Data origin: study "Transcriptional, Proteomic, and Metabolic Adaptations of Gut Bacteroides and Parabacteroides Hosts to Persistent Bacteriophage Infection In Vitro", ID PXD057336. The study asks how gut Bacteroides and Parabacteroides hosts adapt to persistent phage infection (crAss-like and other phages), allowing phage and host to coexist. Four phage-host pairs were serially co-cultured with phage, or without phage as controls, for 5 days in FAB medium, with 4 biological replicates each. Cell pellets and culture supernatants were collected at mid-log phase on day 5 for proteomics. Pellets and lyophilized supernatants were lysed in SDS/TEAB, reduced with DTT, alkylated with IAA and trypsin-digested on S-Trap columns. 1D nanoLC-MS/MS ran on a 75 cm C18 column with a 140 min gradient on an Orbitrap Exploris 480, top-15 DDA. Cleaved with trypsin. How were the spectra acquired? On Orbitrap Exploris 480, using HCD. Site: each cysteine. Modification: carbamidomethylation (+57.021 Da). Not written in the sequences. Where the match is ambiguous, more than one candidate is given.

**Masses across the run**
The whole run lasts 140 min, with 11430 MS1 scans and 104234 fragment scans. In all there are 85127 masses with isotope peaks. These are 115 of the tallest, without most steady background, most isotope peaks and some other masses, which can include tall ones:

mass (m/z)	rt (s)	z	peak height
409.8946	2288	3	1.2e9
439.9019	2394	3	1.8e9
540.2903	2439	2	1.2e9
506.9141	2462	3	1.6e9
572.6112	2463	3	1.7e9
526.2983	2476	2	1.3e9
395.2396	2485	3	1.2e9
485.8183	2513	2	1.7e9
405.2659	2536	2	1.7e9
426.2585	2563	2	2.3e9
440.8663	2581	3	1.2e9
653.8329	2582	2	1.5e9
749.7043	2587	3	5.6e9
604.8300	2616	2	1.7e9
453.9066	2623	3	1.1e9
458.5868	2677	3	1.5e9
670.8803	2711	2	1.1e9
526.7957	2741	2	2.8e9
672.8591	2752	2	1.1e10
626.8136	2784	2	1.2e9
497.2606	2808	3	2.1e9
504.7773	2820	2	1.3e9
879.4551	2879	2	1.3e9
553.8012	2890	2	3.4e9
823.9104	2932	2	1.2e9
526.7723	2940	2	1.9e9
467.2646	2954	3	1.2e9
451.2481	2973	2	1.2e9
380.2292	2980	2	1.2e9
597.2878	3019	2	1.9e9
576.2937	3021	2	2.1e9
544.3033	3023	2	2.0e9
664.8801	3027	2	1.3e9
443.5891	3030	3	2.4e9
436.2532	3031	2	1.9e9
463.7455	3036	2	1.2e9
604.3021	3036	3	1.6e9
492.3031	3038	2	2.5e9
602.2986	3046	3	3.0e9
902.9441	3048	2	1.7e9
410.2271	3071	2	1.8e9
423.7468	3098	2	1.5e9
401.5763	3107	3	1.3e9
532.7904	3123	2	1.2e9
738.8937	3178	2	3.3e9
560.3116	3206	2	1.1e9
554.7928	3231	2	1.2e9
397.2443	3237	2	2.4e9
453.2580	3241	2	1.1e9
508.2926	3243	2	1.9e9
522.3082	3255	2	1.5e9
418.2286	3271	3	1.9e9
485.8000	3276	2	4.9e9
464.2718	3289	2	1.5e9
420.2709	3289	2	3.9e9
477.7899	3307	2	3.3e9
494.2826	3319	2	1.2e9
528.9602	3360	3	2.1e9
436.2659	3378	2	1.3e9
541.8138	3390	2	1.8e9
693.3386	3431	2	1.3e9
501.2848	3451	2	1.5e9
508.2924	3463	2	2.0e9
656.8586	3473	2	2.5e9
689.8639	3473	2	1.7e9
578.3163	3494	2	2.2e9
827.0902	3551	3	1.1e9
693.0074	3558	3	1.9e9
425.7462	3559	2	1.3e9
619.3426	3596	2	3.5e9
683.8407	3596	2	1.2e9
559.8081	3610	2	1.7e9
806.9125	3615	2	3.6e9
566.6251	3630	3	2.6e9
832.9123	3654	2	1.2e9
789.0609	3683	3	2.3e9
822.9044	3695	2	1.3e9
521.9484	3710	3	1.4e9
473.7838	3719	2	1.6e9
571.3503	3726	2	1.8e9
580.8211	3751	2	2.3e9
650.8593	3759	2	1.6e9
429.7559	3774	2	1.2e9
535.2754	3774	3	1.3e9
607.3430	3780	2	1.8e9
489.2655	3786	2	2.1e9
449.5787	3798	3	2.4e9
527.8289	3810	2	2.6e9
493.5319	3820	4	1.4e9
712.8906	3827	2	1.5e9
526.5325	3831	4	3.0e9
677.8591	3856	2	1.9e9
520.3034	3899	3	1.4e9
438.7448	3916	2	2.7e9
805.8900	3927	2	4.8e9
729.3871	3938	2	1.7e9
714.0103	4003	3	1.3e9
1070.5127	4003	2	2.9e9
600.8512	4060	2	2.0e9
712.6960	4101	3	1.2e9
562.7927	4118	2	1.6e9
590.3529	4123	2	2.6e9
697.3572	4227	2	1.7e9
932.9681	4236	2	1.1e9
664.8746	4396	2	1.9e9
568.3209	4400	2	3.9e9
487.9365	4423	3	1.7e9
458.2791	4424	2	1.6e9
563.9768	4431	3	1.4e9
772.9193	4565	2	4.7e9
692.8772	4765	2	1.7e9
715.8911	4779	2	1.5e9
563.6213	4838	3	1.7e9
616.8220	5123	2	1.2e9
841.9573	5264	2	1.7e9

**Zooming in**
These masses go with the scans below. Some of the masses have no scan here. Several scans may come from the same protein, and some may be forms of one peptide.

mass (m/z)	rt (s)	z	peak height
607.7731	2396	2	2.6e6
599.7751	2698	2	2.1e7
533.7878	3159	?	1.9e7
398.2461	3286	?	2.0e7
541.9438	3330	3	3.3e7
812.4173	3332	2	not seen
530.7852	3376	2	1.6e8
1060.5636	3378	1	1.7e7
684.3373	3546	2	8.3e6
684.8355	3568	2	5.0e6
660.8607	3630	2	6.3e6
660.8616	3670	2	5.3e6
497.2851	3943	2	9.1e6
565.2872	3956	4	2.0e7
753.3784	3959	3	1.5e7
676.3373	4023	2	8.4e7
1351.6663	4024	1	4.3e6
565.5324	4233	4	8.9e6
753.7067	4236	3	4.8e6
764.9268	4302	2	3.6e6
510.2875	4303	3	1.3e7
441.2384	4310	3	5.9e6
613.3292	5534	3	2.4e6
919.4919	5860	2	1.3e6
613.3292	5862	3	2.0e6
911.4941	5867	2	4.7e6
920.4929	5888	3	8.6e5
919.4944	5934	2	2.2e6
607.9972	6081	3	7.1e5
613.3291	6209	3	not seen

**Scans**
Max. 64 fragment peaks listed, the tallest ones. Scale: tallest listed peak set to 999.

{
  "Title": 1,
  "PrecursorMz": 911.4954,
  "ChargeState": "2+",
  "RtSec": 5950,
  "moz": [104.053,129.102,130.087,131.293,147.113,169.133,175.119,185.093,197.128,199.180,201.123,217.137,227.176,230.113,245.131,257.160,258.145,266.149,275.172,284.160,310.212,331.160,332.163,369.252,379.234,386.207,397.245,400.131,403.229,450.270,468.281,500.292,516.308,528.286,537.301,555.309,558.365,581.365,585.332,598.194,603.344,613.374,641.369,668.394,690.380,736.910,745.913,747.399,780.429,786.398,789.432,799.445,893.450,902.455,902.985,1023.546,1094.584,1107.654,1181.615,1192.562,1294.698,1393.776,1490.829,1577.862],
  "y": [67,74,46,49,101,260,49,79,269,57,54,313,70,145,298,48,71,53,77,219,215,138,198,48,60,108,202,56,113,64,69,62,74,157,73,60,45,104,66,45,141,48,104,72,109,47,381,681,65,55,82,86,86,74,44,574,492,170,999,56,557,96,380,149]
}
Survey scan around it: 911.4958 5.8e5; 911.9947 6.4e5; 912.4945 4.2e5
Ion assignments:
m/z 104.053: imm M
m/z 129.102: y1-H2O
m/z 130.087: y1-NH3
m/z 147.113: y1
m/z 169.133: int PV-CO
m/z 185.093: int SP
m/z 197.128: int PV
m/z 201.123: int LS
m/z 217.137: a2
m/z 245.131: b2
m/z 257.160: y2-H2O
m/z 258.145: y2-NH3
m/z 266.149: int SPV-H2O
m/z 275.172: y2
m/z 284.160: int SPV
m/z 310.212: int PVL
m/z 332.163: b3
m/z 386.207: y3-NH3
m/z 397.245: int LSPV
m/z 403.229: y3
m/z 468.281: int PVLSA
m/z 500.292: a5
m/z 516.308: y4
m/z 528.286: b5
m/z 581.365: int PVLSAL
m/z 585.332: y5-H2O
m/z 603.344: y5
m/z 613.374: a6
m/z 641.369: b6
m/z 690.380: y6
m/z 736.910: y14-H2O^2
m/z 745.913: y14^2
m/z 747.399: y7
m/z 780.429: y15-H2O^2
m/z 789.432: y15^2
m/z 799.445: b8
m/z 902.985: precursor-NH3^2
m/z 1023.546: y9
m/z 1094.584: y10
m/z 1181.615: y11
m/z 1294.698: y12
m/z 1393.776: y13
m/z 1490.829: y14
m/z 1577.862: y15
Leading candidate: MLSPVLSALYGSSLQQK [almost certain, 99%]
Protein: TldD/PmbA family protein (DWX27_19765, A0A139KUP4, Bacteroides intestinalis)

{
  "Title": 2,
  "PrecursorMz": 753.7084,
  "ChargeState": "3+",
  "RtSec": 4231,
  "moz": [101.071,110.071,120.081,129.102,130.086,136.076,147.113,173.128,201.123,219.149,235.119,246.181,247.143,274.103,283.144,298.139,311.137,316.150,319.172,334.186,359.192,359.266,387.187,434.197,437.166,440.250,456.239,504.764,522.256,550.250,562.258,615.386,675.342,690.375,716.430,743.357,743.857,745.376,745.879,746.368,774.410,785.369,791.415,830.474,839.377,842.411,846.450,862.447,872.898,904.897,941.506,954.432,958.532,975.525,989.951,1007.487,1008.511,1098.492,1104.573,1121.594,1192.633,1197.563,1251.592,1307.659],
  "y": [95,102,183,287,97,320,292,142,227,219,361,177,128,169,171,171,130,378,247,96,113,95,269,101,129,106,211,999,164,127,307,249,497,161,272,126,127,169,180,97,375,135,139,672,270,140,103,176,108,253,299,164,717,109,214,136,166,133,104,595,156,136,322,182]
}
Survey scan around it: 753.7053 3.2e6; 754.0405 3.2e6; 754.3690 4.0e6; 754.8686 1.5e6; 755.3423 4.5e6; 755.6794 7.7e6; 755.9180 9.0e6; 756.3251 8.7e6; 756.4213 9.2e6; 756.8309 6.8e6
Ion assignments:
m/z 110.071: imm H
m/z 120.081: imm F
m/z 219.149: a2
m/z 247.143: b2
m/z 319.172: y3
m/z 334.186: int PHV
m/z 434.197: y4
m/z 456.239: y9^2
m/z 504.764: y10^2
m/z 562.258: y6
m/z 675.342: y7
m/z 690.375: b6
m/z 743.357: b13^2
m/z 743.857: b13^2 M+1
m/z 774.410: y8
m/z 785.369: y15^2
m/z 1008.511: y10
m/z 1251.592: b11
Leading candidate: VFSDKLTVMDDPHVIGAN[Deamidated]GSR [almost certain, 98%]
Protein: TldD/PmbA family protein (DWX27_19765, A0A139KUP4, Bacteroides intestinalis)

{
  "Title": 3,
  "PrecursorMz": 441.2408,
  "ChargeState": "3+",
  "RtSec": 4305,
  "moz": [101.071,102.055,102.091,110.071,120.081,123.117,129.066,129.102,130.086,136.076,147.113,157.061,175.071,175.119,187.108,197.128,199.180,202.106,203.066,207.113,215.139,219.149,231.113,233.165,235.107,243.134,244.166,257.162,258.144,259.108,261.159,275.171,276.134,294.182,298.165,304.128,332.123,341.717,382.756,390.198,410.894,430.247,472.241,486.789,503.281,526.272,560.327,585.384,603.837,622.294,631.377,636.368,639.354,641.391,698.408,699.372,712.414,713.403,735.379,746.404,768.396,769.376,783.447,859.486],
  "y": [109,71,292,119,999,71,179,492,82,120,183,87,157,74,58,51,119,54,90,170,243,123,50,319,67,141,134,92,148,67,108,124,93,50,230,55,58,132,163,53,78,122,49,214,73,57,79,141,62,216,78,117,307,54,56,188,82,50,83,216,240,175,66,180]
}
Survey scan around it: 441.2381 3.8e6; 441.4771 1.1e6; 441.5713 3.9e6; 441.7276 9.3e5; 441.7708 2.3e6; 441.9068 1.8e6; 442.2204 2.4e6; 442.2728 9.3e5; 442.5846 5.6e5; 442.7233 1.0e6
Ion assignments:
m/z 101.071: imm Q
m/z 120.081: imm F
m/z 129.102: y1-H2O
m/z 130.086: y1-NH3
m/z 147.113: y1
m/z 175.071: a2
m/z 203.066: b2
m/z 257.162: y2-H2O
m/z 258.144: y2-NH3
m/z 275.171: y2
m/z 332.123: b3-H2O
m/z 390.198: y3
m/z 430.247: y7^2
m/z 472.241: int DKLD
m/z 486.789: y8^2
m/z 503.281: y4
m/z 560.327: y9^2
m/z 603.837: y10^2
m/z 631.377: y5
m/z 746.404: y6
m/z 859.486: y7
Leading candidate: N[Deamidated]SFLIDKLDQK [almost certain, 99%]
Protein: TldD/PmbA family protein (DWX27_19765, A0A139KUP4, Bacteroides intestinalis)

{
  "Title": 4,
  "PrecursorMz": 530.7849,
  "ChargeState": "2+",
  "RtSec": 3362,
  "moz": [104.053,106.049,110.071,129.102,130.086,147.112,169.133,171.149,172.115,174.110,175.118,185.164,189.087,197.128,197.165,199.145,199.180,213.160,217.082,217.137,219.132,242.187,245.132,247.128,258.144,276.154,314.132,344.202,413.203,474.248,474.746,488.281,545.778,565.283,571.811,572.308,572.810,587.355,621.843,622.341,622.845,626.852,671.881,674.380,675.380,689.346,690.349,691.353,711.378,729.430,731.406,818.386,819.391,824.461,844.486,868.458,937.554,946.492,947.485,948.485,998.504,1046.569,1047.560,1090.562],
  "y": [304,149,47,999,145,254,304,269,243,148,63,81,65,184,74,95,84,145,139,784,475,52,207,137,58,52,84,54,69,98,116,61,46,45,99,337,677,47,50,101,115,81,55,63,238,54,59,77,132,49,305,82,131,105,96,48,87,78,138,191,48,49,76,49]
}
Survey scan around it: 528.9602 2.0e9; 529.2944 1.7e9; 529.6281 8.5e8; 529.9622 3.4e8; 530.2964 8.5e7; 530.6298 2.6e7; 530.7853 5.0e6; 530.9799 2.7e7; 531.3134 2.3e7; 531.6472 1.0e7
Ion assignments:
m/z 175.118: y1
m/z 189.087: a2
m/z 217.082: b2
m/z 488.281: y4
m/z 587.355: y5
m/z 674.380: y6
m/z 731.406: y7
m/z 844.486: y8
m/z 868.458: b9-H2O
Leading candidate: TDIGSVALER [highly likely, 90%]
Protein: TldD/PmbA family protein (DWX27_19765, A0A139KUP4, Bacteroides intestinalis)

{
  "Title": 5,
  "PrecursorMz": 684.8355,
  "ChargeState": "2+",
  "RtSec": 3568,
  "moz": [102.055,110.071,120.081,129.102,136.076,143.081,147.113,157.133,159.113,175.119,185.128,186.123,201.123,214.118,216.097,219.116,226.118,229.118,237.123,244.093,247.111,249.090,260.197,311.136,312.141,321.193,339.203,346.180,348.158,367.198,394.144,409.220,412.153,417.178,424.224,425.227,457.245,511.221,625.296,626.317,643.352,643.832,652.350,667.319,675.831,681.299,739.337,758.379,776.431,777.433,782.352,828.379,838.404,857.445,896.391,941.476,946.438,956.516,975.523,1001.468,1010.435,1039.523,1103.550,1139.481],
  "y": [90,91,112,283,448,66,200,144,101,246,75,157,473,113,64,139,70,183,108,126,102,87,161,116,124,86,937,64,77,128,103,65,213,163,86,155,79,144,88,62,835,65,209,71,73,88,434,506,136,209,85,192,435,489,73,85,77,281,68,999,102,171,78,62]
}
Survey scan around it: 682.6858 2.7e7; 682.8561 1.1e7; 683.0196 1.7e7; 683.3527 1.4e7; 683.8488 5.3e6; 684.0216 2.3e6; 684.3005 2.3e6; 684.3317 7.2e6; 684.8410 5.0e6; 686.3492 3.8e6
Ion assignments:
m/z 136.076: imm Y
m/z 175.119: y1
m/z 237.123: a2
m/z 247.111: b2-H2O
m/z 346.180: int M[Oxidation]VV
m/z 348.158: b3-CH4SO
m/z 394.144: b3-H2O
m/z 412.153: b3
m/z 511.221: b4
m/z 643.352: y6
m/z 758.379: y7
m/z 857.445: y8
m/z 956.516: y9
m/z 1103.550: y10
Leading candidate: YTM[Oxidation]VVDPINSGR isolated at M+1 [almost certain, 99%]
Protein: TldD/PmbA family protein (DWX27_19765, A0A139KUP4, Bacteroides intestinalis)

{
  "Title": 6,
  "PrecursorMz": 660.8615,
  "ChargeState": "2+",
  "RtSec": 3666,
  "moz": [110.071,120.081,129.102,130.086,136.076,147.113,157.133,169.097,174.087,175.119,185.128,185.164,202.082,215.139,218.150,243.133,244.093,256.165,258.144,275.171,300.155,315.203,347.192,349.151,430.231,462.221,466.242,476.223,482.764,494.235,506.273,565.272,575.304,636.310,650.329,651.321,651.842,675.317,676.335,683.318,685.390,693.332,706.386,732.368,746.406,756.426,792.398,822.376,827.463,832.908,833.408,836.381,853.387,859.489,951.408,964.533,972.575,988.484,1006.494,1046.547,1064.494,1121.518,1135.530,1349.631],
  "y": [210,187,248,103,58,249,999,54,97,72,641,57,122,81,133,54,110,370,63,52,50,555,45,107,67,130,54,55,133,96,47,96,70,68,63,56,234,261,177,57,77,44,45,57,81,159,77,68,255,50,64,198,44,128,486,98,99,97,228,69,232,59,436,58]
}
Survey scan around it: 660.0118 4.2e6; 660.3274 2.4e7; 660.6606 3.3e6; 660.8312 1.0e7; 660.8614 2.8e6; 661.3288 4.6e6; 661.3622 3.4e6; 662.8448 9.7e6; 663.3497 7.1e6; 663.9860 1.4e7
Compared with scan 3, the neutral mass is about 0.99 Da lighter. The peaks in common include scan 3's y1, y2, y6 and y7.
Ion assignments:
m/z 120.081: imm F
m/z 129.102: y1-H2O
m/z 130.086: y1-NH3
m/z 147.113: y1
m/z 174.087: a2
m/z 202.082: b2
m/z 258.144: y2-NH3
m/z 275.171: y2
m/z 349.151: b3
m/z 746.406: y6
m/z 859.489: y7
m/z 972.575: y8
m/z 1046.547: b9
Leading candidate: NSFLIDKLDQK [highly likely, 90%]
Protein: TldD/PmbA family protein (DWX27_19765, A0A139KUP4, Bacteroides intestinalis)
Probably co-isolated: AIALDCTIDEAK [z=2] - b2 185.128, y2 218.150, b3 256.165, y3 347.192, y4 462.221, y5 575.304, y7 836.381, y8 951.408, y9 1064.494, y10 1135.530

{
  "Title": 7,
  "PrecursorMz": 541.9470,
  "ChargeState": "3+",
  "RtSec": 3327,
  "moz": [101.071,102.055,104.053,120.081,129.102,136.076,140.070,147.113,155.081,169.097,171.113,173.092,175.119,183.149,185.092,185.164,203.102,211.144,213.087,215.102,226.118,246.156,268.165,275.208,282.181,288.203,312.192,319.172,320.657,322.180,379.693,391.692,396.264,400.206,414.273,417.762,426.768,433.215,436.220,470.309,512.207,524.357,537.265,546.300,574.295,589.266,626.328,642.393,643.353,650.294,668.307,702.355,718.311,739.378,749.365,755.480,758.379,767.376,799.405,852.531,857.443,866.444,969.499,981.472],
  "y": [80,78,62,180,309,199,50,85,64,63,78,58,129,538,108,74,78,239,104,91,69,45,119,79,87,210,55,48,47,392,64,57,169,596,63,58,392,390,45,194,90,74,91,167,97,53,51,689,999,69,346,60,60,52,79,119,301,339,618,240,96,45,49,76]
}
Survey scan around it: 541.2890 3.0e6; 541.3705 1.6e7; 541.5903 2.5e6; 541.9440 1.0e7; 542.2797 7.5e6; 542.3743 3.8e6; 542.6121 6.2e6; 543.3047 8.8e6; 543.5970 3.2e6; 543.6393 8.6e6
Ion assignments:
m/z 104.053: imm M
m/z 136.076: imm Y
m/z 175.119: y1
m/z 319.172: y3
m/z 322.180: y6^2
m/z 379.693: y7^2
m/z 433.215: y4
m/z 436.220: b4
m/z 537.265: b5
m/z 546.300: y5
m/z 626.328: y6-NH3
m/z 643.353: y6
m/z 650.294: b6-H2O
m/z 668.307: b6
m/z 739.378: a7
m/z 749.365: b7-H2O
m/z 758.379: y7
m/z 767.376: b7
m/z 857.443: y8
m/z 866.444: b8
m/z 981.472: b9
Leading candidate: SGKYTMVVDPINSGR [highly likely, 90%]
Protein: TldD/PmbA family protein (DWX27_19765, A0A139KUP4, Bacteroides intestinalis)
Probably co-isolated: ETPITAPVVR [z=2] - y4 470.309, y6 642.393, y7 755.480, y8 852.531

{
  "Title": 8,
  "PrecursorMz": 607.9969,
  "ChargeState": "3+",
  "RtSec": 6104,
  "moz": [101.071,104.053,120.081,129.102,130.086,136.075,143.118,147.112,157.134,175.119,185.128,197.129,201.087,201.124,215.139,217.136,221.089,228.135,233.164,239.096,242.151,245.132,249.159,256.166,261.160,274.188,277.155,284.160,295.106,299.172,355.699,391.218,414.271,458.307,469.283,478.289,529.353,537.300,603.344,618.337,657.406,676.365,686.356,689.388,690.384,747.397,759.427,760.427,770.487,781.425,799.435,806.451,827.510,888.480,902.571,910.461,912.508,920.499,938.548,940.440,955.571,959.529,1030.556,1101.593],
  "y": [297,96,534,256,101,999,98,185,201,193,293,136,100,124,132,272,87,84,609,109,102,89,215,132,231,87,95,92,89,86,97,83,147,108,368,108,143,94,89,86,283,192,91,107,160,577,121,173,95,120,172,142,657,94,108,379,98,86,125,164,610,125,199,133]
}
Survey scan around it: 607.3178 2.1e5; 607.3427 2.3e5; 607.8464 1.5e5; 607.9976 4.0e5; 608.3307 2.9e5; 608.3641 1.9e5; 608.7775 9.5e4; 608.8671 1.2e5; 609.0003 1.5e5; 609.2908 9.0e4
The same neutral mass as scan 1, in a different charge state, but 3 min later. Recurring here: scan 1's b2, b8, y1, y5 and y7.
Ion assignments:
m/z 101.071: imm Q
m/z 104.053: imm M
m/z 129.102: y1-H2O
m/z 130.086: y1-NH3
m/z 136.075: imm Y
m/z 147.112: y1
m/z 217.136: a2
m/z 245.132: b2
m/z 284.160: int SPV
m/z 603.344: y5
m/z 747.397: y7
m/z 781.425: b8-H2O
m/z 799.435: b8
m/z 910.461: y8
Leading candidate: MLSPVLSALYGSSLQQK [highly likely, 90%]
Protein: TldD/PmbA family protein (DWX27_19765, A0A139KUP4, Bacteroides intestinalis)
Probably co-isolated: FIQGLQAALVR [z=2] - y1 175.119, b2 261.160, y2 274.188, y4 458.307, y6 657.406, y7 770.487, y8 827.510, y9 955.571

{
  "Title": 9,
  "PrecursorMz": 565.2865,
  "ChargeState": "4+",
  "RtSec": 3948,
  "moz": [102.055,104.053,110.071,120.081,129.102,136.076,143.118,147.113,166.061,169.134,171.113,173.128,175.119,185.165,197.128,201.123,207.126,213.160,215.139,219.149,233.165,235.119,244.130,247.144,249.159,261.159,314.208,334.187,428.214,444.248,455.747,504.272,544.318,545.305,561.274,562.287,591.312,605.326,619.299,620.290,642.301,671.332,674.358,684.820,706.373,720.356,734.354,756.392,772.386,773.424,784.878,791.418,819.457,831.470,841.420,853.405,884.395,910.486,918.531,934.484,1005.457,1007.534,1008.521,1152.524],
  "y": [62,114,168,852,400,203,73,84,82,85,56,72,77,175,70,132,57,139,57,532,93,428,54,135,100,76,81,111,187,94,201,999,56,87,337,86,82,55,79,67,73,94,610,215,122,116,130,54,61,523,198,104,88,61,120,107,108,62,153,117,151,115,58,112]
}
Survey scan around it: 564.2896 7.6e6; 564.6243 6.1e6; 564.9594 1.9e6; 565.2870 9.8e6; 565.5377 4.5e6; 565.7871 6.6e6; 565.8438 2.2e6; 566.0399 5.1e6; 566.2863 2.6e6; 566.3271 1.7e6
Against scan 2, the neutral mass is about 0.99 Da lighter. Recurring here: scan 2's b2. Moved by the same mass, divided by the ion's charge: that scan's y6 to 561.274, y7 to 674.358, y8 to 773.424, y9^2 to 455.747, y10 to 1007.534.
Ion assignments:
m/z 104.053: imm M
m/z 110.071: imm H
m/z 120.081: imm F
m/z 143.118: int IG-CO
m/z 171.113: int IG
m/z 173.128: int TV-CO
m/z 175.119: y1
m/z 197.128: int LT-H2O
m/z 201.123: int TV
m/z 207.126: int PH-CO
m/z 215.139: int LT
m/z 219.149: a2
m/z 235.119: int PH
m/z 244.130: int DK
m/z 247.144: b2
m/z 314.208: int LTV
m/z 334.187: int PHV
m/z 444.248: int SDKL
m/z 455.747: y9^2
m/z 504.272: y10^2
m/z 561.274: y6
m/z 619.299: y12^2
m/z 671.332: y19^3
m/z 674.358: y7
m/z 684.820: y13^2
m/z 720.356: y20^3
m/z 734.354: y14^2
m/z 773.424: y8
m/z 784.878: y15^2
m/z 841.420: y16^2
m/z 910.486: y9
m/z 1007.534: y10
Leading candidate: VFSDKLTVMDDPHVIGANGSR [almost certain, 99%]
Protein: TldD/PmbA family protein (DWX27_19765, A0A139KUP4, Bacteroides intestinalis)
Probably co-isolated: LVVITGLSGSGK [z=2] - y1 147.113, b2 213.160, y7 605.326, y8 706.373, y9 819.457, y10 918.531

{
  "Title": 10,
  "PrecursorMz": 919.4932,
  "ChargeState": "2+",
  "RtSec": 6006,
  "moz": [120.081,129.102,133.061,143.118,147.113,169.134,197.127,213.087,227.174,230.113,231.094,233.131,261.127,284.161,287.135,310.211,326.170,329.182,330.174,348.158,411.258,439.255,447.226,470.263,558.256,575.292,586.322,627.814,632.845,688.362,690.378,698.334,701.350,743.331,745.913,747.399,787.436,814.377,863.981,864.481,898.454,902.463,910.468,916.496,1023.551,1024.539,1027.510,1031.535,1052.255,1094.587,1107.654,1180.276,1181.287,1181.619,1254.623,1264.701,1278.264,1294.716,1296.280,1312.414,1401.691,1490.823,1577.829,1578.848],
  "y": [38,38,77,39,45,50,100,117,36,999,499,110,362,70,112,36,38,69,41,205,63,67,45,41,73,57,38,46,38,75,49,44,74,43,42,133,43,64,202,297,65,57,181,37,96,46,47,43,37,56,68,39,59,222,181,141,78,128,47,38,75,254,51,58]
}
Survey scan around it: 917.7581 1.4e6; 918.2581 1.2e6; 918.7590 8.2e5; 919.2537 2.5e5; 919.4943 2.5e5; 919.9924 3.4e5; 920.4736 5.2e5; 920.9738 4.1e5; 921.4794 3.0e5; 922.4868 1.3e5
Compared with scan 1, this peptide measures about 16.00 Da heavier. Shared peaks include scan 1's y6, y7, y9, y10, y11, y12, y14 and y14^2. Shifted by that mass: scan 1's b2 to 261.127, b3 to 348.158.
Ion assignments:
m/z 129.102: y1-H2O
m/z 147.113: y1
m/z 197.127: b2-CH4SO
m/z 233.131: a2
m/z 261.127: b2
m/z 284.161: b3-CH4SO
m/z 310.211: int PVL
m/z 329.182: int SLQ
m/z 348.158: b3
m/z 447.226: y8-NH3^2
m/z 586.322: y5-NH3
m/z 690.378: y6
m/z 745.913: y14^2
m/z 747.399: y7
m/z 910.468: y8
m/z 1023.551: y9
m/z 1094.587: y10
m/z 1181.619: y11
m/z 1294.716: y12
m/z 1490.823: y14
Leading candidate: M[Oxidation]LSPVLSALYGSSLQQK [almost certain, 99%]
Protein: TldD/PmbA family protein (DWX27_19765, A0A139KUP4, Bacteroides intestinalis)

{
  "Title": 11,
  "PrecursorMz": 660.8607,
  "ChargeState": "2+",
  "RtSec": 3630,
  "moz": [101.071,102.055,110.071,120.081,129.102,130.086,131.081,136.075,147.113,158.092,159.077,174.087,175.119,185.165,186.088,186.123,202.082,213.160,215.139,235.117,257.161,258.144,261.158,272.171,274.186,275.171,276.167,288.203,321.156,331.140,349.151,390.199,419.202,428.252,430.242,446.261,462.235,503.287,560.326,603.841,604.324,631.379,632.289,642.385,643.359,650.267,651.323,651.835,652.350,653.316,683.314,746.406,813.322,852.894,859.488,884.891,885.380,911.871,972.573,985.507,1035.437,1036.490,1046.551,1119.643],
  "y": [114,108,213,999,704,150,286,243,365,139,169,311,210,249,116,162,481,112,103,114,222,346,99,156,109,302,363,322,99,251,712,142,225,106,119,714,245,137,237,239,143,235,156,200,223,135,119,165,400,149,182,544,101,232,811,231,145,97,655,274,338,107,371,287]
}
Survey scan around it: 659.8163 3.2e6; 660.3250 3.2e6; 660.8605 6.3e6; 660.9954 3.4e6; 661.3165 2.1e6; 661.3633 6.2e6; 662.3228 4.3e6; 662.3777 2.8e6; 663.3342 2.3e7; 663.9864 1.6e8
Same precursor as scan 6. Shared peaks include that scan's b2, b3, b9, y1, y2, y6, y7 and y8.
Ion assignments:
m/z 101.071: imm Q
m/z 120.081: imm F
m/z 129.102: y1-H2O
m/z 130.086: y1-NH3
m/z 147.113: y1
m/z 174.087: a2
m/z 202.082: b2
m/z 257.161: y2-H2O
m/z 258.144: y2-NH3
m/z 261.158: int FL
m/z 275.171: y2
m/z 321.156: a3
m/z 331.140: b3-H2O
m/z 349.151: b3
m/z 390.199: y3
m/z 462.235: b4
m/z 503.287: y4
m/z 560.326: y9^2
m/z 603.841: y10^2
m/z 631.379: y5
m/z 652.350: precursor-NH3^2
m/z 746.406: y6
m/z 859.488: y7
m/z 972.573: y8
m/z 1046.551: b9
m/z 1119.643: y9
Leading candidate: NSFLIDKLDQK [almost certain, 99%]
Protein: TldD/PmbA family protein (DWX27_19765, A0A139KUP4, Bacteroides intestinalis)

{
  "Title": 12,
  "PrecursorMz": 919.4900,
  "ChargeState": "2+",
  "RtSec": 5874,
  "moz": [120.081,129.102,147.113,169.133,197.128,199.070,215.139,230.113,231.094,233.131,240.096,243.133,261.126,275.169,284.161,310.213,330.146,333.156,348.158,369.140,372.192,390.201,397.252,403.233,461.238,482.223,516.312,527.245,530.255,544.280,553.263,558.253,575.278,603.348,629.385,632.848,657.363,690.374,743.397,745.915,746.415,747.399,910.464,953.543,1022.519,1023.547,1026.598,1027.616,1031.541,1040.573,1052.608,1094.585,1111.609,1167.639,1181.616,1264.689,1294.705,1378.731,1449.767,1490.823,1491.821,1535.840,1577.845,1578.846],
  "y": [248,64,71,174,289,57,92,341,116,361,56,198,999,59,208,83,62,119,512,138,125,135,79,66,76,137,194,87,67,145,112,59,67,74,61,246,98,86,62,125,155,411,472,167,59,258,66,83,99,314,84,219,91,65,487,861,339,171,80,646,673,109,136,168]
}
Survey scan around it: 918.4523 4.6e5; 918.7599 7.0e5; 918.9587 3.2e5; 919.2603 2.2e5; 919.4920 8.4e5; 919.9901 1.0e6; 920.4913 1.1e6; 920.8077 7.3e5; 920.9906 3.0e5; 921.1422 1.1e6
Same precursor as scan 10, but 2 min earlier. Shared peaks include scan 10's y7, y8, y9, y10, y11, y12, y14 and y14^2.
Ion assignments:
m/z 129.102: y1-H2O
m/z 147.113: y1
m/z 197.128: b2-CH4SO
m/z 233.131: a2
m/z 261.126: b2
m/z 275.169: y2
m/z 284.161: b3-CH4SO
m/z 310.213: int PVL
m/z 330.146: b3-H2O
m/z 348.158: b3
m/z 403.233: y3
m/z 516.312: y4
m/z 544.280: b5
m/z 603.348: y5
m/z 657.363: b6
m/z 690.374: y6
m/z 745.915: y14^2
m/z 746.415: y14^2 M+1
m/z 747.399: y7
m/z 910.464: y8
m/z 1023.547: y9
m/z 1094.585: y10
m/z 1181.616: y11
m/z 1294.705: y12
m/z 1490.823: y14
m/z 1491.821: y14 M+1
m/z 1577.845: y15
m/z 1578.846: y15 M+1
Leading candidate: M[Oxidation]LSPVLSALYGSSLQQK [almost certain, 99%]
Protein: TldD/PmbA family protein (DWX27_19765, A0A139KUP4, Bacteroides intestinalis)

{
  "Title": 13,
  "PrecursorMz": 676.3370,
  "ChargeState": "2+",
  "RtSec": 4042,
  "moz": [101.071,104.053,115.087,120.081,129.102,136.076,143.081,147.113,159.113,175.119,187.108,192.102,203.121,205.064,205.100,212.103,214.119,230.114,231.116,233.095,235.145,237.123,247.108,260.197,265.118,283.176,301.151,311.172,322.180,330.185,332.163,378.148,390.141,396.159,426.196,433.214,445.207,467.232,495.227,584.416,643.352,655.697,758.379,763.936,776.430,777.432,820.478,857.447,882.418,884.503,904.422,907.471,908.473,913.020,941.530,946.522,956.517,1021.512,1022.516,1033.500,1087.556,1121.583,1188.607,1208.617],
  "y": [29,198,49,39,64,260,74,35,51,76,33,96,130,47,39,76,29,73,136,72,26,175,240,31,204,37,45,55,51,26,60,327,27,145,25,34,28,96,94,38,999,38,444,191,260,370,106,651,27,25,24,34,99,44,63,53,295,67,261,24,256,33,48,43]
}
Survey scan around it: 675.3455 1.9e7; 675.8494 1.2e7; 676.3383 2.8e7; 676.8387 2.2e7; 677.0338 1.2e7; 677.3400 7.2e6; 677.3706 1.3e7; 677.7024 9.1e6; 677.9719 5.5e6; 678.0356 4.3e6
Against scan 7, the neutral mass is about 272.16 Da lighter. The peaks in common include that scan's y1, y4, y6, y6^2, y7 and y8. Moved by the same mass: that scan's b7 to 495.227 (b4 here).
Ion assignments:
m/z 104.053: imm M
m/z 136.076: imm Y
m/z 175.119: y1
m/z 203.121: int MV-CO
m/z 205.100: int TM-CO
m/z 231.116: int MV
m/z 233.095: int TM
m/z 237.123: a2
m/z 247.108: b2-H2O
m/z 265.118: b2
m/z 322.180: y6^2
m/z 330.185: int MVV
m/z 332.163: int TMV
m/z 378.148: b3-H2O
m/z 396.159: b3
m/z 433.214: y4
m/z 467.232: a4
m/z 495.227: b4
m/z 643.352: y6
m/z 758.379: y7
m/z 857.447: y8
m/z 956.517: y9
m/z 1033.500: b9
m/z 1087.556: y10
m/z 1188.607: y11
Leading candidate: YTMVVDPINSGR [almost certain, 99%]
Protein: TldD/PmbA family protein (DWX27_19765, A0A139KUP4, Bacteroides intestinalis)

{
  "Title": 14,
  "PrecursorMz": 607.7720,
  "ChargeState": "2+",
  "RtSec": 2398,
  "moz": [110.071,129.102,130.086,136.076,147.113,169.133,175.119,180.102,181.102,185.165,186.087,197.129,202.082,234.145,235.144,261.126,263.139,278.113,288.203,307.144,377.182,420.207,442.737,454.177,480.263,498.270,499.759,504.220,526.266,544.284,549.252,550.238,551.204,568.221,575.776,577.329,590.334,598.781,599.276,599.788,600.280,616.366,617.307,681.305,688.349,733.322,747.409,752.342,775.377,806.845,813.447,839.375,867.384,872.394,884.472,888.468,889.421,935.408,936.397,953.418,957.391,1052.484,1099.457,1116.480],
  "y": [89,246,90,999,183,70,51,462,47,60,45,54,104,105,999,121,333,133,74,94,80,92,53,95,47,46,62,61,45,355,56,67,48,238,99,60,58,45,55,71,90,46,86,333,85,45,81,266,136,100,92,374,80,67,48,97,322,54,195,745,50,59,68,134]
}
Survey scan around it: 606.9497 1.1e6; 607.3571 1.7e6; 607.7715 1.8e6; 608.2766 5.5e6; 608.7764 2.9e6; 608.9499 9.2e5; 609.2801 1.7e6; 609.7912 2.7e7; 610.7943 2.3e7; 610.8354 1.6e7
Ion assignments:
m/z 129.102: y1-H2O
m/z 130.086: y1-NH3
m/z 147.113: y1
m/z 197.129: b2-CH4SO
m/z 234.145: y2
m/z 261.126: b2
m/z 420.207: y4
m/z 549.252: y5
m/z 575.776: precursor-CH4SO^2
m/z 867.384: y8
m/z 936.397: y9-H2O
Leading candidate: LM[Oxidation]SNGFEGESK [highly likely, 90%]
Protein: TldD/PmbA family protein (DWX27_19765, A0A139KUP4, Bacteroides intestinalis)
Probably co-isolated: VYNSALNM[Oxidation]CK [z=2] - b2 263.139, y2 307.144, b3 377.182, y3 454.177, y4 568.221, y5 681.305, y6 752.342, y7 839.375, y8 953.418, y9 1116.480

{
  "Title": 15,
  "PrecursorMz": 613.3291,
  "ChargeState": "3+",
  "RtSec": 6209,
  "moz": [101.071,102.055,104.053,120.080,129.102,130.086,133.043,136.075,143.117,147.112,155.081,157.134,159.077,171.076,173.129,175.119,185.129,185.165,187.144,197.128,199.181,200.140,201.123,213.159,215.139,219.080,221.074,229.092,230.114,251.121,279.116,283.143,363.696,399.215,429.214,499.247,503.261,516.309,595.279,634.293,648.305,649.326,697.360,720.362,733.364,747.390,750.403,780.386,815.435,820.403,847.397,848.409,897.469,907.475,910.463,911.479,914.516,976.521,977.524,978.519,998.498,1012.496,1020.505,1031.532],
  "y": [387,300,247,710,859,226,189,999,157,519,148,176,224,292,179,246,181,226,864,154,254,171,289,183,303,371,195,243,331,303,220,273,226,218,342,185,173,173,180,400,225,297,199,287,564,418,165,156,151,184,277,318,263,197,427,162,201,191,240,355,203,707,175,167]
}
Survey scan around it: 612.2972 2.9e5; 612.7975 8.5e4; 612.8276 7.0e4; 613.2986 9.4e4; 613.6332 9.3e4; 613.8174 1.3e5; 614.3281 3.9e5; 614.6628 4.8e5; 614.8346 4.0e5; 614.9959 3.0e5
Same neutral mass as scan 12, in a different charge state, but 6 min later. Shared peaks include scan 12's y1, y4, y7 and y8.
Ion assignments:
m/z 101.071: imm Q
m/z 104.053: imm M
m/z 129.102: y1-H2O
m/z 130.086: y1-NH3
m/z 136.075: imm Y
m/z 147.112: y1
m/z 197.128: b2-CH4SO
m/z 516.309: y4
m/z 747.390: y7
m/z 815.435: b8
m/z 910.463: y8
Leading candidate: M[Oxidation]LSPVLSALYGSSLQQK [highly likely, 90%]
Protein: TldD/PmbA family protein (DWX27_19765, A0A139KUP4, Bacteroides intestinalis)
Probably co-isolated: NNLLGNALANIVMANGNK [z=3] - b2 229.092, y6 634.293, b7 697.360, y7 733.364, y10 1031.532

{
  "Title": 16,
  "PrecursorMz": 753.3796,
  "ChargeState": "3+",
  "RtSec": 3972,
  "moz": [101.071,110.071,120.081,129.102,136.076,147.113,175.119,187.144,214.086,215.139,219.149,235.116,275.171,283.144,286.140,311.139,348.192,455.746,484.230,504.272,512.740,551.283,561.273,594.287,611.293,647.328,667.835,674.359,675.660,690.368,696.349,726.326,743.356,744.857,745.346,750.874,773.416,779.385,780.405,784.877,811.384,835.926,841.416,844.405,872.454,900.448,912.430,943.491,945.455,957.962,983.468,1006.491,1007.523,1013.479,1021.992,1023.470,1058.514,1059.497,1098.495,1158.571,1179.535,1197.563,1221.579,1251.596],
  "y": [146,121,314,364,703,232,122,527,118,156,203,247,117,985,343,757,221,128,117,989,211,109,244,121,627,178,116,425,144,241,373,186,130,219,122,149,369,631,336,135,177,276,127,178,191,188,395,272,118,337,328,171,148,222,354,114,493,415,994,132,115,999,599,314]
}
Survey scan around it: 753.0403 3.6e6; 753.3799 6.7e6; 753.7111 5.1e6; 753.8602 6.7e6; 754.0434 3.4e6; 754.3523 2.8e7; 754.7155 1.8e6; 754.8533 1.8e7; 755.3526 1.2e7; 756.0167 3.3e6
Same neutral mass as scan 9, in a different charge state and at about the same time. Shared peaks include scan 9's y1, y6, y7, y8, y9^2, y10^2, y15^2 and y16^2.
Ion assignments:
m/z 110.071: imm H
m/z 120.081: imm F
m/z 175.119: y1
m/z 219.149: a2
m/z 455.746: y9^2
m/z 504.272: y10^2
m/z 561.273: y6
m/z 674.359: y7
m/z 743.356: b13^2
m/z 773.416: y8
m/z 784.877: y15^2
m/z 841.416: y16^2
m/z 1006.491: y19^2
m/z 1251.596: b11
Leading candidate: VFSDKLTVMDDPHVIGANGSR [highly likely, 90%]
Protein: TldD/PmbA family protein (DWX27_19765, A0A139KUP4, Bacteroides intestinalis)
Probably co-isolated: DGIYDYTKFEGAK [z=2] - y1 147.113, y3 275.171, b3 286.140, y5 551.283, y8 943.491, y9 1058.514, y10 1221.579

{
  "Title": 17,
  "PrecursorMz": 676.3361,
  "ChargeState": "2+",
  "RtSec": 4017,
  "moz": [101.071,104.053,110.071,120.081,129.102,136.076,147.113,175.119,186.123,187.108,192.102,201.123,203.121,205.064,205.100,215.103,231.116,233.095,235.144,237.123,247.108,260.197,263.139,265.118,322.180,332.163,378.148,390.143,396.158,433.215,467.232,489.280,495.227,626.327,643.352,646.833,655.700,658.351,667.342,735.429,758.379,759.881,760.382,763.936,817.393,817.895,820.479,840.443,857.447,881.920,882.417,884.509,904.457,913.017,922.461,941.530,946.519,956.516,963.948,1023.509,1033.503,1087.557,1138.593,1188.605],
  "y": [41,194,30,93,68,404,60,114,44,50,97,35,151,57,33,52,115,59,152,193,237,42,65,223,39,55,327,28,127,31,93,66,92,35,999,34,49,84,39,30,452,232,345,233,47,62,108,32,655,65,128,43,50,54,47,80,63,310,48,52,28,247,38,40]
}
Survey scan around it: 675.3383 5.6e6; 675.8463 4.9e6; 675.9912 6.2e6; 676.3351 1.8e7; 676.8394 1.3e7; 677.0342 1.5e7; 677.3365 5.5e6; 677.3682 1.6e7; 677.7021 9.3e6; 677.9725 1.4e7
Same precursor as scan 13 and at about the same time. Recurring here: scan 13's y4, y6, y6^2, y7, y8, y9, y10 and y11.
Ion assignments:
m/z 104.053: imm M
m/z 136.076: imm Y
m/z 175.119: y1
m/z 187.108: int VD-CO
m/z 203.121: int MV-CO
m/z 205.100: int TM-CO
m/z 215.103: int VD
m/z 231.116: int MV
m/z 233.095: int TM
m/z 237.123: a2
m/z 247.108: b2-H2O
m/z 265.118: b2
m/z 322.180: y6^2
m/z 332.163: int TMV
m/z 378.148: b3-H2O
m/z 396.158: b3
m/z 433.215: y4
m/z 467.232: a4
m/z 495.227: b4
m/z 626.327: y6-NH3
m/z 643.352: y6
m/z 758.379: y7
m/z 857.447: y8
m/z 956.516: y9
m/z 1033.503: b9
m/z 1087.557: y10
m/z 1188.605: y11
Leading candidate: YTMVVDPINSGR [almost certain, 99%]
Protein: TldD/PmbA family protein (DWX27_19765, A0A139KUP4, Bacteroides intestinalis)

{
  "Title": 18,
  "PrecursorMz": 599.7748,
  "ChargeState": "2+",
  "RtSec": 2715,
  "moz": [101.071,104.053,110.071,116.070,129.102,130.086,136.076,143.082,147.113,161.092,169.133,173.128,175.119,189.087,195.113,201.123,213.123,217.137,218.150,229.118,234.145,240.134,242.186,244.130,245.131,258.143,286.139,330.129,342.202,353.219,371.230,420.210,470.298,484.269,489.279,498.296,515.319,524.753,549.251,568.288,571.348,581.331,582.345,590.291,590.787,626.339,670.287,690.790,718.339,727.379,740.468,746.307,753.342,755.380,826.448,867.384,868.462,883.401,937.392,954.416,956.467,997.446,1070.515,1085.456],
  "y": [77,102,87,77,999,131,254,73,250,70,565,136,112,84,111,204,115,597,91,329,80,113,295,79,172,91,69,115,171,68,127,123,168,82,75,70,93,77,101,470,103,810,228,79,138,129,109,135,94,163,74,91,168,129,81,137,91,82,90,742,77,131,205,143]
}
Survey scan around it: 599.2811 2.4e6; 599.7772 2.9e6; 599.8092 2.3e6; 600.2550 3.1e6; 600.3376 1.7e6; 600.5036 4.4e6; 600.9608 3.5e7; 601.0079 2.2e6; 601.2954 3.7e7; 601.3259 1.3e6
Against scan 14, the neutral mass is about 15.99 Da lighter. Shared peaks include scan 14's y1, y2, y4, y5 and y8. Shifted by that mass: that scan's b2 to 245.131.
Ion assignments:
m/z 104.053: imm M
m/z 129.102: y1-H2O
m/z 130.086: y1-NH3
m/z 147.113: y1
m/z 217.137: a2
m/z 234.145: y2
m/z 245.131: b2
m/z 420.210: y4
m/z 549.251: y5
m/z 753.342: y7
m/z 867.384: y8
m/z 937.392: y9-NH3
m/z 954.416: y9
m/z 1085.456: y10
Leading candidate: LMSNGFEGESK [almost certain, 99%]
Protein: TldD/PmbA family protein (DWX27_19765, A0A139KUP4, Bacteroides intestinalis)

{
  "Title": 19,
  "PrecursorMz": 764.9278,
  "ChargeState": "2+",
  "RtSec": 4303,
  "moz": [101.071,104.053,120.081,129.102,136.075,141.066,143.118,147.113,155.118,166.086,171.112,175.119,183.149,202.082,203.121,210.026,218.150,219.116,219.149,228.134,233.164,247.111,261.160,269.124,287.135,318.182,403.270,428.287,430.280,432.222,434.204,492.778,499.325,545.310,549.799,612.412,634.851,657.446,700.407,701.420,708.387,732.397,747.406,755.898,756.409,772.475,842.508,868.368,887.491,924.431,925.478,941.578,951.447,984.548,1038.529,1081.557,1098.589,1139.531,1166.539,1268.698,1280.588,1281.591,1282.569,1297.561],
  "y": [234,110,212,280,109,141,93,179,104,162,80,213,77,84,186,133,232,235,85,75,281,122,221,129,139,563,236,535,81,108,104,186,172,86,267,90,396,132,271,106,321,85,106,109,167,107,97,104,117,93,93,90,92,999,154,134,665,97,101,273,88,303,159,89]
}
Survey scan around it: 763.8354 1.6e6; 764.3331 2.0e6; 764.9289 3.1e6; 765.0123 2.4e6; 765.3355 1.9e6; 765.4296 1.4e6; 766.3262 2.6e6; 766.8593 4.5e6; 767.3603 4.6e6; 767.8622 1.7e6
Ion assignments:
m/z 120.081: imm F
m/z 143.118: int GI-CO
m/z 171.112: int GI
m/z 175.119: y1
m/z 228.134: int IN
m/z 233.164: a2
m/z 261.160: b2
m/z 318.182: b3
m/z 430.280: y4
m/z 432.222: int FGIN
m/z 492.778: y9^2
m/z 545.310: b5
m/z 549.799: y10^2
m/z 634.851: y12^2
m/z 657.446: y6
m/z 708.387: y13^2
m/z 756.409: precursor-NH3^2
m/z 772.475: y7
m/z 887.491: y8
m/z 984.548: y9
m/z 1098.589: y10
m/z 1268.698: y12
Leading candidate: IFGINPDDKVALAR [almost certain, 99%]
Protein: TldD/PmbA family protein (DWX27_19765, A0A139KUP4, Bacteroides intestinalis)

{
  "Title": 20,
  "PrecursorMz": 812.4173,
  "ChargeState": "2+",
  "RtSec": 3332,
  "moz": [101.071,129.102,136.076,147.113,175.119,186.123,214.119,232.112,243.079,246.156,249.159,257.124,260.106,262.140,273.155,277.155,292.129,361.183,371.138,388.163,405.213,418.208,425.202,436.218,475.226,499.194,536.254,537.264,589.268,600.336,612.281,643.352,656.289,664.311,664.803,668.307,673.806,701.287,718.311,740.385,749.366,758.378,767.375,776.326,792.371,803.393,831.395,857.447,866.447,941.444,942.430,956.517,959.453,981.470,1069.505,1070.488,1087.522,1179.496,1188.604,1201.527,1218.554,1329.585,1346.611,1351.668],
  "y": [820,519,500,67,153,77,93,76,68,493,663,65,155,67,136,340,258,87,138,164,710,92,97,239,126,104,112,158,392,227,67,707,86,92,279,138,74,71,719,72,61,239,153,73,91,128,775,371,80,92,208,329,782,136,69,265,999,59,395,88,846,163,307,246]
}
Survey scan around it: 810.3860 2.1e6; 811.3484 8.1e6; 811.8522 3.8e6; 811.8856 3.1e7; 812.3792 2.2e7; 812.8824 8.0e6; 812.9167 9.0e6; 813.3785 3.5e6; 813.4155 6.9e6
The same neutral mass as scan 7, in a different charge state and at about the same time. The peaks in common include scan 7's b6, b7, b8, b9, y1, y6, y7 and y8.
Ion assignments:
m/z 136.076: imm Y
m/z 175.119: y1
m/z 273.155: b3
m/z 418.208: b4-H2O
m/z 436.218: b4
m/z 537.264: b5
m/z 643.352: y6
m/z 668.307: b6
m/z 740.385: y13^2
m/z 749.366: b7-H2O
m/z 758.378: y7
m/z 767.375: b7
m/z 857.447: y8
m/z 866.447: b8
m/z 956.517: y9
m/z 981.470: b9
m/z 1188.604: y11
m/z 1351.668: y12
Leading candidate: SGKYTMVVDPINSGR [highly likely, 90%]
Protein: TldD/PmbA family protein (DWX27_19765, A0A139KUP4, Bacteroides intestinalis)
Probably co-isolated: LYQMQQLENNDAR [z=2] - y2 246.156, b2 277.155, y3 361.183, b3 405.213, y4 475.226, b4 536.254, y5 589.268, b5 664.311, y6 718.311, b6 792.371, y7 831.395, y8 959.453, y10 1218.554, y11 1346.611

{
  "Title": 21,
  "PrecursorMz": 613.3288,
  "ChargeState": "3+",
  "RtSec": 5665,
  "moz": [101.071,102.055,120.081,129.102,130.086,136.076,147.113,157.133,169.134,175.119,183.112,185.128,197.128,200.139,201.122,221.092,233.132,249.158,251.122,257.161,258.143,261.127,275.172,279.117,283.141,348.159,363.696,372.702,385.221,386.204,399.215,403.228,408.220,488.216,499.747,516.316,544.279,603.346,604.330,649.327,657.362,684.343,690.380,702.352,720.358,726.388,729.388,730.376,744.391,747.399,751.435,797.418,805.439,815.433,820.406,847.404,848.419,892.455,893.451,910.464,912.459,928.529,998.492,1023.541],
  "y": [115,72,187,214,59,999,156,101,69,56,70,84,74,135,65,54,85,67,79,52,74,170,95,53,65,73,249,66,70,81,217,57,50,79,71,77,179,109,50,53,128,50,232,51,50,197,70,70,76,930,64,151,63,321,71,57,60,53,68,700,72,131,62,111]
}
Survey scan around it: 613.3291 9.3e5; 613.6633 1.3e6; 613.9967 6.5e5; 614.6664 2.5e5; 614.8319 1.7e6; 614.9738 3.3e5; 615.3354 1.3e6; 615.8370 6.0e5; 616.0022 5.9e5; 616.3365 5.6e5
The same neutral mass as scan 12, at another charge, but 3 min earlier. Shared peaks include that scan's y2, y3, y4, y5, y6, y7, y8 and y9.
Ion assignments:
m/z 101.071: imm Q
m/z 129.102: y1-H2O
m/z 130.086: y1-NH3
m/z 136.076: imm Y
m/z 147.113: y1
m/z 157.133: int AL-CO
m/z 183.112: int LS-H2O
m/z 185.128: int AL
m/z 197.128: b2-CH4SO
m/z 201.122: int LS
m/z 221.092: int YG
m/z 233.132: a2
m/z 257.161: y2-H2O
m/z 258.143: y2-NH3
m/z 261.127: b2
m/z 275.172: y2
m/z 348.159: b3
m/z 385.221: y3-H2O
m/z 386.204: y3-NH3
m/z 403.228: y3
m/z 516.316: y4
m/z 544.279: b5
m/z 603.346: y5
m/z 657.362: b6
m/z 690.380: y6
m/z 726.388: b7-H2O
m/z 729.388: y7-H2O
m/z 730.376: y7-NH3
m/z 744.391: b7
m/z 747.399: y7
m/z 751.435: b8-CH4SO
m/z 797.418: b8-H2O
m/z 815.433: b8
m/z 892.455: y8-H2O
m/z 910.464: y8
m/z 1023.541: y9
Leading candidate: M[Oxidation]LSPVLSALYGSSLQQK [almost certain, 99%]
Protein: TldD/PmbA family protein (DWX27_19765, A0A139KUP4, Bacteroides intestinalis)

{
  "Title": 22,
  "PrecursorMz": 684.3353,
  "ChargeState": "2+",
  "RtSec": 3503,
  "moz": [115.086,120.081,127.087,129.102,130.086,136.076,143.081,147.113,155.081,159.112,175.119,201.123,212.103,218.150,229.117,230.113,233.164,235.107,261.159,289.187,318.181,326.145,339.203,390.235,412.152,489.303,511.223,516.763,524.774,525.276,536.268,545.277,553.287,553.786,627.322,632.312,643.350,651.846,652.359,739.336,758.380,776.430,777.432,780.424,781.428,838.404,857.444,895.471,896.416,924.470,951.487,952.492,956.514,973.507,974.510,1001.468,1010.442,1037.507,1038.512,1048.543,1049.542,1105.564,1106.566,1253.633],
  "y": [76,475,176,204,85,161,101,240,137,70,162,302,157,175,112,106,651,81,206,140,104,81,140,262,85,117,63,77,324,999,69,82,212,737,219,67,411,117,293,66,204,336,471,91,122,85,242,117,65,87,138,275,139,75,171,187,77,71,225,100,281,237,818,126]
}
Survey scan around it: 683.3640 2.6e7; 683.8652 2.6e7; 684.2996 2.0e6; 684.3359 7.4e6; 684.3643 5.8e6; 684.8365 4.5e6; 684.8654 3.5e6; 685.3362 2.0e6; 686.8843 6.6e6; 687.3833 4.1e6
Relative to scan 13, this peptide measures about 16.00 Da heavier. Recurring here: that scan's y1, y6, y7, y8 and y9. Shifted by that mass: scan 13's b3 to 412.152, b4 to 511.223.
Ion assignments:
m/z 136.076: imm Y
m/z 175.119: y1
m/z 412.152: b3
m/z 511.223: b4
m/z 643.350: y6
m/z 758.380: y7
m/z 857.444: y8
m/z 956.514: y9
Leading candidate: YTM[Oxidation]VVDPINSGR [highly likely, 90%]
Protein: TldD/PmbA family protein (DWX27_19765, A0A139KUP4, Bacteroides intestinalis)
Probably co-isolated: IFGPGNQYVTAAK [z=2] - y1 147.113, y2 218.150, b2 261.159, y3 289.187, b3 318.181, y4 390.235, y5 489.303, y7 780.424, y9 951.487, y10 1048.543, y11 1105.564

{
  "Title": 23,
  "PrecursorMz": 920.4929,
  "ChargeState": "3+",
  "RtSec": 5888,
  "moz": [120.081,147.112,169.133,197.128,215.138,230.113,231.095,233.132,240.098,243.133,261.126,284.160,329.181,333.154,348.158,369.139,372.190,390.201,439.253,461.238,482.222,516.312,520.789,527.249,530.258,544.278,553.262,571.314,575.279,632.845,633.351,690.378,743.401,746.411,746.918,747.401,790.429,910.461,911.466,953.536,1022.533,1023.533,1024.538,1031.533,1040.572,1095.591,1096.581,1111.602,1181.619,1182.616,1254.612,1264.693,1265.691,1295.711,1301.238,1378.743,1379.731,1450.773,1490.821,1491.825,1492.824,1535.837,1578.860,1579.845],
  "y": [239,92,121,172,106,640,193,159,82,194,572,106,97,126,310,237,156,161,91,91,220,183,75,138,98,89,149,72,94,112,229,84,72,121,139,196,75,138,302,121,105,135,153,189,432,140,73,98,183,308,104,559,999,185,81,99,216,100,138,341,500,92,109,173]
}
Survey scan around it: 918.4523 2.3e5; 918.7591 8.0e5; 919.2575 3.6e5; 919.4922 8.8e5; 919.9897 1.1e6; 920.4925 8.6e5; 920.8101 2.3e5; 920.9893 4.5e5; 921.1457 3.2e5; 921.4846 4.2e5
Against scan 1, this peptide measures about 937.48 Da heavier. The peaks in common include scan 1's y1, y4, y6, y7, y9, y11 and y14. Moved by the same mass: that scan's b2 to 1182.616 (b11 here), b6 to 1578.860 (b15 here).
Ion assignments:
m/z 147.112: y1
m/z 461.238: b9-NH3^2
m/z 516.312: y4
m/z 690.378: y6
m/z 747.401: y7
m/z 910.461: y8
m/z 1023.533: y9
m/z 1024.538: y9 M+1
m/z 1181.619: y11
m/z 1182.616: b11
m/z 1490.821: y14
m/z 1578.860: b15
Leading candidate: VVDPINSGRMLSPVLSALYGSSLQQK [highly likely, 90%]
Protein: TldD/PmbA family protein (DWX27_19765, A0A139KUP4, Bacteroides intestinalis)

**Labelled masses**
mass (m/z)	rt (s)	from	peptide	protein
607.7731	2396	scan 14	LM[Oxidation]SNGFEGESK	TldD/PmbA family protein (A0A139KUP4)
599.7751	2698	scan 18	LMSNGFEGESK	TldD/PmbA family protein (A0A139KUP4)
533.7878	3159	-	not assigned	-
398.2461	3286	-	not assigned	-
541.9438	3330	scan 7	SGKYTMVVDPINSGR	TldD/PmbA family protein (A0A139KUP4)
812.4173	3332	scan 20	SGKYTMVVDPINSGR	TldD/PmbA family protein (A0A139KUP4)
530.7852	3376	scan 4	TDIGSVALER	TldD/PmbA family protein (A0A139KUP4)
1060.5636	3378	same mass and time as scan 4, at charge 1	TDIGSVALER	TldD/PmbA family protein (A0A139KUP4)
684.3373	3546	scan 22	YTM[Oxidation]VVDPINSGR	TldD/PmbA family protein (A0A139KUP4)
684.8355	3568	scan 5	YTM[Oxidation]VVDPINSGR isolated at M+1	TldD/PmbA family protein (A0A139KUP4)
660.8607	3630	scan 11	NSFLIDKLDQK	TldD/PmbA family protein (A0A139KUP4)
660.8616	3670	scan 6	NSFLIDKLDQK	TldD/PmbA family protein (A0A139KUP4)
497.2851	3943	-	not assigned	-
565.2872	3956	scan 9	VFSDKLTVMDDPHVIGANGSR	TldD/PmbA family protein (A0A139KUP4)
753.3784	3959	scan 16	VFSDKLTVMDDPHVIGANGSR	TldD/PmbA family protein (A0A139KUP4)
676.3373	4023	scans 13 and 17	YTMVVDPINSGR	TldD/PmbA family protein (A0A139KUP4)
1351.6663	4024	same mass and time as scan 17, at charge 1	YTMVVDPINSGR	TldD/PmbA family protein (A0A139KUP4)
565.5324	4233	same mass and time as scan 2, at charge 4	VFSDKLTVMDDPHVIGAN[Deamidated]GSR	TldD/PmbA family protein (A0A139KUP4)
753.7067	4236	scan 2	VFSDKLTVMDDPHVIGAN[Deamidated]GSR	TldD/PmbA family protein (A0A139KUP4)
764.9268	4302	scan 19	IFGINPDDKVALAR	TldD/PmbA family protein (A0A139KUP4)
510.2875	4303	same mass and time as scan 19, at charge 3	IFGINPDDKVALAR	TldD/PmbA family protein (A0A139KUP4)
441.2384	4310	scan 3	N[Deamidated]SFLIDKLDQK	TldD/PmbA family protein (A0A139KUP4)
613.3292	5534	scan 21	M[Oxidation]LSPVLSALYGSSLQQK	TldD/PmbA family protein (A0A139KUP4)
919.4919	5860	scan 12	M[Oxidation]LSPVLSALYGSSLQQK	TldD/PmbA family protein (A0A139KUP4)
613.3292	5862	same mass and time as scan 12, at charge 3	M[Oxidation]LSPVLSALYGSSLQQK	TldD/PmbA family protein (A0A139KUP4)
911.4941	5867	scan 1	MLSPVLSALYGSSLQQK	TldD/PmbA family protein (A0A139KUP4)
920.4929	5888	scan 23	VVDPINSGRMLSPVLSALYGSSLQQK	TldD/PmbA family protein (A0A139KUP4)
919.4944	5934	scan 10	M[Oxidation]LSPVLSALYGSSLQQK	TldD/PmbA family protein (A0A139KUP4)
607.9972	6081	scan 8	MLSPVLSALYGSSLQQK	TldD/PmbA family protein (A0A139KUP4)
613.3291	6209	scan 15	M[Oxidation]LSPVLSALYGSSLQQK	TldD/PmbA family protein (A0A139KUP4)

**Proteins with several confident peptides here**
- Scans 1, 2, 3, 4, 5, 6, 7, 8, 9, 10, 11, 12, 13, 14, 15, 16, 17, 18, 19, 20, 21, 22 and 23: 9 peptides of TldD/PmbA family protein (DWX27_19765, A0A139KUP4, Bacteroides intestinalis). These scans cover residues 121-134, 164-174, 211-220 and 232-295 of its 439 residues.